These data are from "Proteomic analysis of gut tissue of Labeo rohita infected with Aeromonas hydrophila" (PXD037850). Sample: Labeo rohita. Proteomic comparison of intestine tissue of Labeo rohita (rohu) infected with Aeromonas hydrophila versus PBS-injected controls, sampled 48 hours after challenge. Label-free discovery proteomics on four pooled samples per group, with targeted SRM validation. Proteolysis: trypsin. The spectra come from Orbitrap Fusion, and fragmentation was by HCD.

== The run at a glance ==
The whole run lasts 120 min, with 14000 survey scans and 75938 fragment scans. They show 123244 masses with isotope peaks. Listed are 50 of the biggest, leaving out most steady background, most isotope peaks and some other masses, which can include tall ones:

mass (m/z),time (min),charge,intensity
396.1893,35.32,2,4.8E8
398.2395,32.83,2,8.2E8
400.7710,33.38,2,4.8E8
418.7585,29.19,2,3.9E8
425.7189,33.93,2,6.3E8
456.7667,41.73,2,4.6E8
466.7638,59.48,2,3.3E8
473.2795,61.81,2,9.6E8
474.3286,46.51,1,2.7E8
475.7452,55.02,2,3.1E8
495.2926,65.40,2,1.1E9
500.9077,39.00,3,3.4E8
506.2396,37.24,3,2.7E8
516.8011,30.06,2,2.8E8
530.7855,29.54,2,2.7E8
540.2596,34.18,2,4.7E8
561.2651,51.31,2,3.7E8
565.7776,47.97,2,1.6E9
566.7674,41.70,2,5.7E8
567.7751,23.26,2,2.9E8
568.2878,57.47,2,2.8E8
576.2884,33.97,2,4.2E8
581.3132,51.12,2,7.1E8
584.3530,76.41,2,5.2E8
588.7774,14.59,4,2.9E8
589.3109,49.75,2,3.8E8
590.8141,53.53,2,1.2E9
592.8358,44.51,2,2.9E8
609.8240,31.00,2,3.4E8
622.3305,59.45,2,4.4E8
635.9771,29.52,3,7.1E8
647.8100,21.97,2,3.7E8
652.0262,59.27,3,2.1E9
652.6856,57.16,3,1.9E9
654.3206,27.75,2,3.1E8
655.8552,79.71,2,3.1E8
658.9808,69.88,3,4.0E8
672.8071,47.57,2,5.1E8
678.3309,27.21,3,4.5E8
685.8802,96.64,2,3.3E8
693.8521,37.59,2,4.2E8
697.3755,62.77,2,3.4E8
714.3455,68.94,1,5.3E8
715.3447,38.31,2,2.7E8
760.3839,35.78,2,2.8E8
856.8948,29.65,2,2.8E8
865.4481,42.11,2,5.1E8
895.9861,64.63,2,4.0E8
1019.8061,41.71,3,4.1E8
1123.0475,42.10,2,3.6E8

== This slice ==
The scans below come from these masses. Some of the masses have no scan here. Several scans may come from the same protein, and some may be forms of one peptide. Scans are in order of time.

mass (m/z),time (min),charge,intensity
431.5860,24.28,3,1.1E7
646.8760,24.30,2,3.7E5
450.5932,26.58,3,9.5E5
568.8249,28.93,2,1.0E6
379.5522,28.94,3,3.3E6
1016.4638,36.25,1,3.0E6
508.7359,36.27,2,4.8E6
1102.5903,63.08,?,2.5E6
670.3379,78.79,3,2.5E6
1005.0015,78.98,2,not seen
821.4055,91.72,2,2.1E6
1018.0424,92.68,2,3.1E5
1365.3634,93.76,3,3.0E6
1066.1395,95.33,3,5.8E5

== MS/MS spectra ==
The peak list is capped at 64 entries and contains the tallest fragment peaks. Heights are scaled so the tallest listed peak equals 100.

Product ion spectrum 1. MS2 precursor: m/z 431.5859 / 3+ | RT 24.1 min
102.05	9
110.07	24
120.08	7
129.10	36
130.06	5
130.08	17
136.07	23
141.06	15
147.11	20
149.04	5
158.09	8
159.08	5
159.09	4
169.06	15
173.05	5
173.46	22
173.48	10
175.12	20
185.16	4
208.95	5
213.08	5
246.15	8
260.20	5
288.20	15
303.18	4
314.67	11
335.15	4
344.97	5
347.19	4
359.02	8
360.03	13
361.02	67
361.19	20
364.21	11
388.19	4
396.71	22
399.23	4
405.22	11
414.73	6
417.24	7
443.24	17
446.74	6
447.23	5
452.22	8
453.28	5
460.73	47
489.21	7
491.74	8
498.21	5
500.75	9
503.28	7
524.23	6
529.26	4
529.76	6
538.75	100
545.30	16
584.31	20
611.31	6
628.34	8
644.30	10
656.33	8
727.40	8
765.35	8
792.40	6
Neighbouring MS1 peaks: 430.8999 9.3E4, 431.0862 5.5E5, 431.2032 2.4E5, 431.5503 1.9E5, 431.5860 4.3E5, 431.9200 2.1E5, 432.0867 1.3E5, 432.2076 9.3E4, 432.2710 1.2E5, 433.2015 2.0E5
Matches: {"RLEANHAQLIK": 0.99}
Source protein: Serum deprivation-response-like protein (ROHU_015593, A0A498NNQ1)
Peaks accounted for: {"460.73": "b8²⁺", "129.10": "y1-H2O", "110.07": "H immonium", "396.71": "b7²⁺", "584.31": "b5", "361.19": "b6²⁺", "147.11": "y1", "130.08": "y1-NH3", "102.05": "E immonium", "452.22": "b8-NH3²⁺", "792.40": "b7", "260.20": "y2", "388.19": "b7-NH3²⁺", "399.23": "b3"}

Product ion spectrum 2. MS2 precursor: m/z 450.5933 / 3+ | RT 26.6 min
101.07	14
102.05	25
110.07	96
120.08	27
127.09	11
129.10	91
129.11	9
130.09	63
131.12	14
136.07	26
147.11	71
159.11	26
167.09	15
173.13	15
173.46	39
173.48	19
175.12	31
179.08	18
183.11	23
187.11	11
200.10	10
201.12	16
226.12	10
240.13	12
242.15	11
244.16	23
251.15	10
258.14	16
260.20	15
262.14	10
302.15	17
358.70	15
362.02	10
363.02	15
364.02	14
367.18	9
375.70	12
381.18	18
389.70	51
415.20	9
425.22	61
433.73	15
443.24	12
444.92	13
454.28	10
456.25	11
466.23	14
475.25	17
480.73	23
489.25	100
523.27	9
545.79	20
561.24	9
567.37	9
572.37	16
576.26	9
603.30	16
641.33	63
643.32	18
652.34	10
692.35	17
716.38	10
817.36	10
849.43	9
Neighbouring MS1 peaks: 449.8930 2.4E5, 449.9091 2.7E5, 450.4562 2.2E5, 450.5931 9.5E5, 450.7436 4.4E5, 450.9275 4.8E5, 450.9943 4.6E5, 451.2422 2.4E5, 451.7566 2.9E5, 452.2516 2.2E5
Compared with scan 1, the neutral mass is about 57.02 Da heavier. The peaks in common include that scan's y1 and y2. Shifted by that mass, divided by the ion's charge: that scan's b3 to 456.25, b5 to 641.33, b6²⁺ to 389.70, b7 to 849.43, b7²⁺ to 425.22.
Matches: {"(cam)-RLEANHAQLIK": 0.60, "RLE(cam)ANHAQLIK": 0.05}
Source protein: Serum deprivation-response-like protein (ROHU_015593, A0A498NNQ1), if the peptide is right
Peaks accounted for (first sequence): {"489.25": "b8²⁺", "110.07": "H immonium", "129.10": "y1-H2O", "147.11": "y1", "130.09": "y1-NH3", "641.33": "b5", "425.22": "b7²⁺", "389.70": "b6²⁺", "102.05": "E immonium", "480.73": "b8-NH3²⁺", "545.79": "b9²⁺", "381.18": "b6-NH3²⁺", "572.37": "y5", "260.20": "y2", "101.07": "Q immonium", "444.92": "precursor-NH3³⁺", "242.15": "QL internal", "456.25": "b3", "200.10": "AQ internal", "849.43": "b7", "129.11": "R immonium"}

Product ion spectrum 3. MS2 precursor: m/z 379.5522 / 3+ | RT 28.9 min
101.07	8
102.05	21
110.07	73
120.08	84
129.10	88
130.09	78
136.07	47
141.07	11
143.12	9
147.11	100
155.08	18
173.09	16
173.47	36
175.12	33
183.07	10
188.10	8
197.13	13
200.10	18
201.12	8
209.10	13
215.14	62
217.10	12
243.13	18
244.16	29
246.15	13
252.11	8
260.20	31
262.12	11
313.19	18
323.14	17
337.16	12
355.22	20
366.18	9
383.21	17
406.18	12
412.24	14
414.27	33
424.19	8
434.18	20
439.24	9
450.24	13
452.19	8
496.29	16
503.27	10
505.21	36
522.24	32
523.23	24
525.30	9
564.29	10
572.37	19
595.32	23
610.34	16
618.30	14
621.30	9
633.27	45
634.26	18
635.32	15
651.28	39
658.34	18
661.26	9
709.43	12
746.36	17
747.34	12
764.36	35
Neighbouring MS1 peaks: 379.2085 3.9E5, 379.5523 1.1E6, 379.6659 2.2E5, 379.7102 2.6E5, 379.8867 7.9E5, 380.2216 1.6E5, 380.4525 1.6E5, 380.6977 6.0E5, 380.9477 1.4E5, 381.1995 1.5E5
Compared with scan 1, the neutral mass is about 156.10 Da lighter. Recurring here: scan 1's y1 and y2. Moved by the same mass: that scan's b3 to 243.13 (b2 here).
Matches: {"LEANHAQLIK": 0.99}
Source protein: Serum deprivation-response-like protein (ROHU_015593, A0A498NNQ1)
Peaks accounted for: {"147.11": "y1", "129.10": "y1-H2O", "130.09": "y1-NH3", "110.07": "H immonium", "215.14": "a2", "764.36": "b7", "260.20": "y2", "102.05": "E immonium", "355.22": "y6²⁺", "572.37": "y5", "243.13": "b2", "313.19": "AQL internal", "746.36": "b7-H2O", "323.14": "ANH internal", "412.24": "y7²⁺", "618.30": "b6-H2O", "450.24": "HAQL internal", "747.34": "b7-NH3", "337.16": "HAQ internal", "709.43": "y6", "503.27": "y9-H2O²⁺", "452.19": "EANH internal", "101.07": "Q immonium"}

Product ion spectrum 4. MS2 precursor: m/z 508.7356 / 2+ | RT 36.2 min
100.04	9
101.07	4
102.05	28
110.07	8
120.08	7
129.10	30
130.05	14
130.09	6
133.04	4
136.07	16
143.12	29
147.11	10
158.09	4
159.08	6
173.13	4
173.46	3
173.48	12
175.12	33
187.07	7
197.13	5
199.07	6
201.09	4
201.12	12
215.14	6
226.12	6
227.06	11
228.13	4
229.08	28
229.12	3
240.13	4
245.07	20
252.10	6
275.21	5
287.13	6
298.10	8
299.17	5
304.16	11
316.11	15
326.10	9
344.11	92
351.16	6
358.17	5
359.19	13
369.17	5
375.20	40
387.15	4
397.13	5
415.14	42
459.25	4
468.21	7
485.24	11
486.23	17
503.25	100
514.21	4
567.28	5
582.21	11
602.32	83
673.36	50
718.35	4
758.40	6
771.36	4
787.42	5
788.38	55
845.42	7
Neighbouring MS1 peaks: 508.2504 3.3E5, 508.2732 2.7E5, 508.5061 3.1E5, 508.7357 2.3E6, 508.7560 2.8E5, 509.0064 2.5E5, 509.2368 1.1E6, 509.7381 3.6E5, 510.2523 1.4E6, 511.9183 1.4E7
Matches: {"(ac)-GEDAVQAER": 0.99}
Source protein: Serum deprivation-response-like protein (ROHU_015593, A0A498NNQ1)
Peaks accounted for: {"503.25": "y4", "344.11": "b3", "602.32": "y5", "788.38": "y7", "673.36": "y6", "415.14": "b4", "375.20": "y3", "175.12": "y1", "102.05": "E immonium", "229.08": "b2", "245.07": "ED internal", "486.23": "y4-NH3", "316.11": "a3", "485.24": "y4-H2O", "227.06": "ED-H2O internal", "304.16": "y2", "326.10": "b3-H2O", "100.04": "b1", "187.07": "DA internal", "159.08": "DA-CO internal", "287.13": "y2-NH3", "299.17": "AVQ internal", "397.13": "b4-H2O", "358.17": "y3-NH3", "771.36": "y7-NH3", "228.13": "VQ internal", "158.09": "y1-NH3", "387.15": "a4", "201.09": "a2", "101.07": "Q immonium", "514.21": "b5"}

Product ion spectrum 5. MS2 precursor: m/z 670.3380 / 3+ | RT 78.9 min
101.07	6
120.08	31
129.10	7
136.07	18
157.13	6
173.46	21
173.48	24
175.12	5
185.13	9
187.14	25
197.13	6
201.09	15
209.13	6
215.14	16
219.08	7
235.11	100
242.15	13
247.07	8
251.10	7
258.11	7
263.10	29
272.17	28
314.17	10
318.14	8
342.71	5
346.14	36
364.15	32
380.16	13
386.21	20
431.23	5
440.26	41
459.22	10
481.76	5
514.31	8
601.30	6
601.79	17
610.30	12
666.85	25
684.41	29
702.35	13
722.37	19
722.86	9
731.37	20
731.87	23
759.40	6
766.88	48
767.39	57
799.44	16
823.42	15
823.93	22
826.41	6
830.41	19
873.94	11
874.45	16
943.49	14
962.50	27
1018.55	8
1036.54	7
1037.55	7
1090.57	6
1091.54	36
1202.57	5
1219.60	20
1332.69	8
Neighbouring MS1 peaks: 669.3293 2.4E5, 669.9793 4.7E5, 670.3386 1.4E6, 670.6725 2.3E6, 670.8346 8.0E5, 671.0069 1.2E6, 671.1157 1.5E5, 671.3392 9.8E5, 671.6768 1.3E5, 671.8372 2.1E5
Matches: {"DFTLAELQEYDGLKNPR": 0.99}
Source protein: Membrane-associated progesterone receptor component 1 (H4Q32_019105, A0ABQ8LKF8)
Peaks accounted for: {"235.11": "a2", "767.39": "y13²⁺ 13C", "766.88": "y13²⁺", "1091.54": "y9", "346.14": "b3-H2O", "364.15": "b3", "120.08": "F immonium", "684.41": "y6", "263.10": "b2", "272.17": "y2", "962.50": "y8", "666.85": "y11²⁺", "187.14": "TL-CO internal", "731.87": "y12²⁺ 13C", "823.93": "y14²⁺ 13C", "386.21": "y3", "731.37": "y12²⁺", "1219.60": "y10", "136.07": "Y immonium", "601.79": "y10-NH3²⁺", "874.45": "y15²⁺ 13C", "799.44": "y7", "215.14": "TL internal", "201.09": "AE internal", "823.42": "y14²⁺", "242.15": "LQ internal", "610.30": "y10²⁺", "873.94": "y15²⁺", "314.17": "LAE internal", "459.22": "b4-H2O", "185.13": "LA internal", "514.31": "y4", "1332.69": "y11", "258.11": "QE internal", "157.13": "LA-CO internal", "601.30": "y10-H2O²⁺", "197.13": "TL-H2O internal", "101.07": "Q immonium", "481.76": "y8²⁺", "175.12": "y1", "1202.57": "y10-NH3", "342.71": "y6²⁺"}

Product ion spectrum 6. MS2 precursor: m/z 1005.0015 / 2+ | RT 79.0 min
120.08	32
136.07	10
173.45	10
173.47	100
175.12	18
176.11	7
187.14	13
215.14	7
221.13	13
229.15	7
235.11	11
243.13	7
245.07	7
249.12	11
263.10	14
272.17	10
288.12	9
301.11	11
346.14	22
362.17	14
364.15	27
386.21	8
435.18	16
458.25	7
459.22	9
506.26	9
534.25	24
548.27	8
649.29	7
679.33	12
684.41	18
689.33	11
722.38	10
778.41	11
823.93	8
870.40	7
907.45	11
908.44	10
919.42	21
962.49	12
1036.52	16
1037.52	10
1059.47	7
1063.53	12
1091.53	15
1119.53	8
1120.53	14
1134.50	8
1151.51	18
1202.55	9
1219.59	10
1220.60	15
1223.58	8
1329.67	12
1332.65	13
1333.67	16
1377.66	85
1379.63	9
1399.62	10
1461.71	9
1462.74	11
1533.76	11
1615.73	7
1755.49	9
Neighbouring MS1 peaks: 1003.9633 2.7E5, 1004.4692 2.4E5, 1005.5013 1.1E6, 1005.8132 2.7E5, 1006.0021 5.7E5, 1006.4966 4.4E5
The same neutral mass as scan 5, in a different charge state and at about the same time. Recurring here: that scan's b3, y1, y2, y3, y6, y8, y9 and y10.
Matches: {"DFTLAELQEYDGLKNPR": 0.99}
Source protein: Membrane-associated progesterone receptor component 1 (H4Q32_019105, A0ABQ8LKF8)
Peaks accounted for: {"120.08": "F immonium", "364.15": "b3", "346.14": "b3-H2O", "175.12": "y1", "684.41": "y6", "1220.60": "y10 13C", "1091.53": "y9", "263.10": "b2", "962.49": "y8", "235.11": "a2", "136.07": "Y immonium", "1219.59": "y10", "272.17": "y2", "1461.71": "y12", "1202.55": "y10-NH3", "459.22": "b4-H2O", "386.21": "y3", "548.27": "b5"}
Likely co-fragmented peptide: ATDFVVPGPGTVEMTYTPK (2+, m/z 1005.50): b3 288.12, b4 435.18, b5 534.25, y13 1377.66

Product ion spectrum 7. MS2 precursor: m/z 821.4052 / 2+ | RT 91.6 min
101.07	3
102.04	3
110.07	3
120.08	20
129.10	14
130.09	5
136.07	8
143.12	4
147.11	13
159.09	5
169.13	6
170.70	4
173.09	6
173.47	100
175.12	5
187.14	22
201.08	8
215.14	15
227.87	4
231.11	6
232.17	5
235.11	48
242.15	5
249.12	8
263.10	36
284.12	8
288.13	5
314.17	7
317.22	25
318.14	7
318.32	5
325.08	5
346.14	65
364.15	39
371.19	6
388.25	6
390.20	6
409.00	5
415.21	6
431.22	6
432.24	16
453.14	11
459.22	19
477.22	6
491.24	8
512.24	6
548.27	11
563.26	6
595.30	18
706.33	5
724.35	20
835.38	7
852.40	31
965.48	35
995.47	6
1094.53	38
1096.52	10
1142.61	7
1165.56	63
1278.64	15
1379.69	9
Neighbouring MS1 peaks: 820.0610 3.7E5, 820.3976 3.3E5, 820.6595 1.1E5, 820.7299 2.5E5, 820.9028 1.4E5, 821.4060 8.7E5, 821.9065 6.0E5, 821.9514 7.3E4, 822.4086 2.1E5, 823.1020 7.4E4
Against scan 6, the neutral mass is about 367.19 Da lighter. The peaks in common include scan 6's b2, b3 and b5. Shifted by that mass: scan 6's y6 to 317.22 (y3 here), y8 to 595.30 (y5 here), y9 to 724.35 (y6 here), y10 to 852.40 (y7 here), y12 to 1094.53 (y9 here).
Matches: {"DFTLAELQEYDGLK": 0.99}
Source protein: Membrane-associated progesterone receptor component 1 (H4Q32_019105, A0ABQ8LKF8)
Peaks accounted for: {"346.14": "b3-H2O", "1165.56": "y10", "235.11": "a2", "364.15": "b3", "1094.53": "y9", "263.10": "b2", "965.48": "y8", "852.40": "y7", "317.22": "y3", "187.14": "TL-CO internal", "120.08": "F immonium", "724.35": "y6", "459.22": "b4-H2O", "595.30": "y5", "432.24": "y4", "215.14": "TL internal", "129.10": "y1-H2O", "147.11": "y1", "548.27": "b5", "1379.69": "y12", "249.12": "FT internal", "136.07": "Y immonium", "201.08": "AE internal", "314.17": "LAE internal", "835.38": "y7-NH3", "415.21": "y4-NH3", "371.19": "ELQ internal", "231.11": "FT-H2O internal", "173.09": "AE-CO internal", "706.33": "y6-H2O", "130.09": "y1-NH3", "242.15": "LQ internal", "101.07": "Q immonium"}

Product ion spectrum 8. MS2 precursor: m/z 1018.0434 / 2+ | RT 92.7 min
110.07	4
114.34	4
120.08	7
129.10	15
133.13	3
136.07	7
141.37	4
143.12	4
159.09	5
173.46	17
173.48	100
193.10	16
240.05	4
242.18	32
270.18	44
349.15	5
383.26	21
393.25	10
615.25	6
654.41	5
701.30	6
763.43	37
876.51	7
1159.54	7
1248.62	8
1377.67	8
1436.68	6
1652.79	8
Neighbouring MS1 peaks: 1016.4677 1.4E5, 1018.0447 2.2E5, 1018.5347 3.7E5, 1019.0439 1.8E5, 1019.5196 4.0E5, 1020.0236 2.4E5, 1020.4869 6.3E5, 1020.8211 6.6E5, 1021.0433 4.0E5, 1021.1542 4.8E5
Matches: {"(cam)-VLIFQEENEIPSSVFVK": 0.35}
Source protein: Serum deprivation-response-like protein (ROHU_015593, A0A498NNQ1), if the peptide is right
Peaks accounted for: {"270.18": "b2", "763.43": "y7", "242.18": "a2", "383.26": "b3", "129.10": "a1", "393.25": "y3", "1652.79": "y14", "1377.67": "y12", "1248.62": "y11", "1159.54": "b9", "120.08": "F immonium", "876.51": "y8"}

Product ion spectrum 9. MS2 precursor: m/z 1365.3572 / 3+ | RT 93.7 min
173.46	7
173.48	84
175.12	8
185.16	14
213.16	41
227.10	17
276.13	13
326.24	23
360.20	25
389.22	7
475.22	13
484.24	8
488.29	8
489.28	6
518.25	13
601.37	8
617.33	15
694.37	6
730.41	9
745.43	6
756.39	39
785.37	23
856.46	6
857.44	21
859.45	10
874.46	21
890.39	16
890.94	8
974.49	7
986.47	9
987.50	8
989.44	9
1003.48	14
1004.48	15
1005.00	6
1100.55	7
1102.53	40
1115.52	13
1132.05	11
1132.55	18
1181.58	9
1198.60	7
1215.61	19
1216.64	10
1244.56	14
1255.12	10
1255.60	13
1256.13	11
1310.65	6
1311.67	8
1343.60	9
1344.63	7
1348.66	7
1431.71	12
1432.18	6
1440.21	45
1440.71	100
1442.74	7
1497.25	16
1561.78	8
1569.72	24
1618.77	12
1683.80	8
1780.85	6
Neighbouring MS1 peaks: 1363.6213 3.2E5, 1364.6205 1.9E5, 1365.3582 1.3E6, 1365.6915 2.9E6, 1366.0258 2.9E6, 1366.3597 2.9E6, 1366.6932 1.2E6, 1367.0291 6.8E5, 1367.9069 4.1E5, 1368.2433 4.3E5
Matches: {"VLIFQEENEIPSSVFVKEPEPLPEVEEETPAIDANR": 0.99}
Source protein: Serum deprivation-response-like protein (ROHU_015593, A0A498NNQ1)
Peaks accounted for: {"1440.71": "y26²⁺ 13C", "1440.21": "y26²⁺", "213.16": "b2", "1102.53": "b9", "756.39": "y7", "360.20": "y3", "1569.72": "y14", "326.24": "b3", "785.37": "y14²⁺", "857.44": "y8", "1215.61": "b10", "1132.55": "y20²⁺ 13C", "227.10": "EP internal", "617.33": "PSSVFV internal", "1003.48": "y18²⁺", "185.16": "a2", "1244.56": "y11", "1115.52": "y10", "276.13": "FQ internal", "475.22": "y4", "518.25": "IFQE internal", "1431.71": "y26-NH3²⁺", "1132.05": "y20²⁺", "859.45": "b7", "1255.12": "y22²⁺", "986.47": "y9", "1181.58": "y21²⁺", "730.41": "b6", "601.37": "b5", "175.12": "y1", "1311.67": "b23²⁺", "389.22": "IFQ internal", "1198.60": "b10-NH3"}

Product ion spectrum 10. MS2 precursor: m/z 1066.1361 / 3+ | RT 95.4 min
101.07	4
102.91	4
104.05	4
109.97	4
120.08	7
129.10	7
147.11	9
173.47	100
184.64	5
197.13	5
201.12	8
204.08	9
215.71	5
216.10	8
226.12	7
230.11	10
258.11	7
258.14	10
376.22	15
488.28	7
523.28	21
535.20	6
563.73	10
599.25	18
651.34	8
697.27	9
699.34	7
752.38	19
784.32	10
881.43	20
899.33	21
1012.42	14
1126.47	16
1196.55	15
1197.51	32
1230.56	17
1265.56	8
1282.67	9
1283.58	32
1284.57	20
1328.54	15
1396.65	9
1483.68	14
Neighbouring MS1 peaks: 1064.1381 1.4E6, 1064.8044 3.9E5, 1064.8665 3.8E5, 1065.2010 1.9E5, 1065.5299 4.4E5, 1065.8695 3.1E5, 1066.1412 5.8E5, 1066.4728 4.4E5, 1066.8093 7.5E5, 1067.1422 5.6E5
Matches: {"DTHDDLSDLNAMQQESLSEWETQFTQK": 0.99}
Source protein: Membrane-associated progesterone receptor component 1 (H4Q32_019105, A0ABQ8LKF8)
Peaks accounted for: {"1283.58": "y10", "1197.51": "b11", "523.28": "y4", "899.33": "b8", "881.43": "y7", "752.38": "y6", "599.25": "b11²⁺", "1126.47": "b10", "1196.55": "y9", "1328.54": "b12", "376.22": "y3", "1483.68": "y12", "1012.42": "b9", "563.73": "b10²⁺", "258.14": "y2-NH3", "230.11": "TQ internal", "784.32": "b7", "147.11": "y1", "1396.65": "y11", "697.27": "b6", "651.34": "y5", "1265.56": "y10-H2O", "201.12": "LS internal", "120.08": "F immonium", "258.11": "QE internal", "129.10": "y1-H2O", "101.07": "Q immonium", "104.05": "M immonium"}

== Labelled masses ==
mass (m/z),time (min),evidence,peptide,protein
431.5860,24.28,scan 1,RLEANHAQLIK,Serum deprivation-response-like protein (A0A498NNQ1)
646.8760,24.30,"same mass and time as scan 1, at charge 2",RLEANHAQLIK,Serum deprivation-response-like protein (A0A498NNQ1)
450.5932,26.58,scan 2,(cam)-RLEANHAQLIK (uncertain),"Serum deprivation-response-like protein (A0A498NNQ1), if the peptide is right"
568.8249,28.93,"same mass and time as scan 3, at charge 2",LEANHAQLIK,Serum deprivation-response-like protein (A0A498NNQ1)
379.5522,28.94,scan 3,LEANHAQLIK,Serum deprivation-response-like protein (A0A498NNQ1)
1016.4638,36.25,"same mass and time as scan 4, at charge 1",(ac)-GEDAVQAER,Serum deprivation-response-like protein (A0A498NNQ1)
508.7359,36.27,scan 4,(ac)-GEDAVQAER,Serum deprivation-response-like protein (A0A498NNQ1)
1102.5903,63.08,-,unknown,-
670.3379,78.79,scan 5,DFTLAELQEYDGLKNPR,Membrane-associated progesterone receptor component 1 (A0ABQ8LKF8)
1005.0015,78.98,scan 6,DFTLAELQEYDGLKNPR,Membrane-associated progesterone receptor component 1 (A0ABQ8LKF8)
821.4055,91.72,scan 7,DFTLAELQEYDGLK,Membrane-associated progesterone receptor component 1 (A0ABQ8LKF8)
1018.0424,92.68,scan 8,(cam)-VLIFQEENEIPSSVFVK (only a guess),"Serum deprivation-response-like protein (A0A498NNQ1), if the peptide is right"
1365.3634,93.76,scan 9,VLIFQEENEIPSSVFVKEPEPLPEVEEETPAIDANR,Serum deprivation-response-like protein (A0A498NNQ1)
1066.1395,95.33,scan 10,DTHDDLSDLNAMQQESLSEWETQFTQK,Membrane-associated progesterone receptor component 1 (A0ABQ8LKF8)

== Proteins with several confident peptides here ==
- Scans 1, 3, 4 and 9: 4 peptides of Serum deprivation-response-like protein (ROHU_015593, A0A498NNQ1). These scans cover residues 2-10, 162-172 and 178-213 of its 576 residues. Scans 2 and 8 may belong here too.
- Scans 5, 6, 7 and 10: 3 peptides of Membrane-associated progesterone receptor component 1 (H4Q32_019105, A0ABQ8LKF8). These scans cover residues 72-88 and 137-163 of its 192 residues.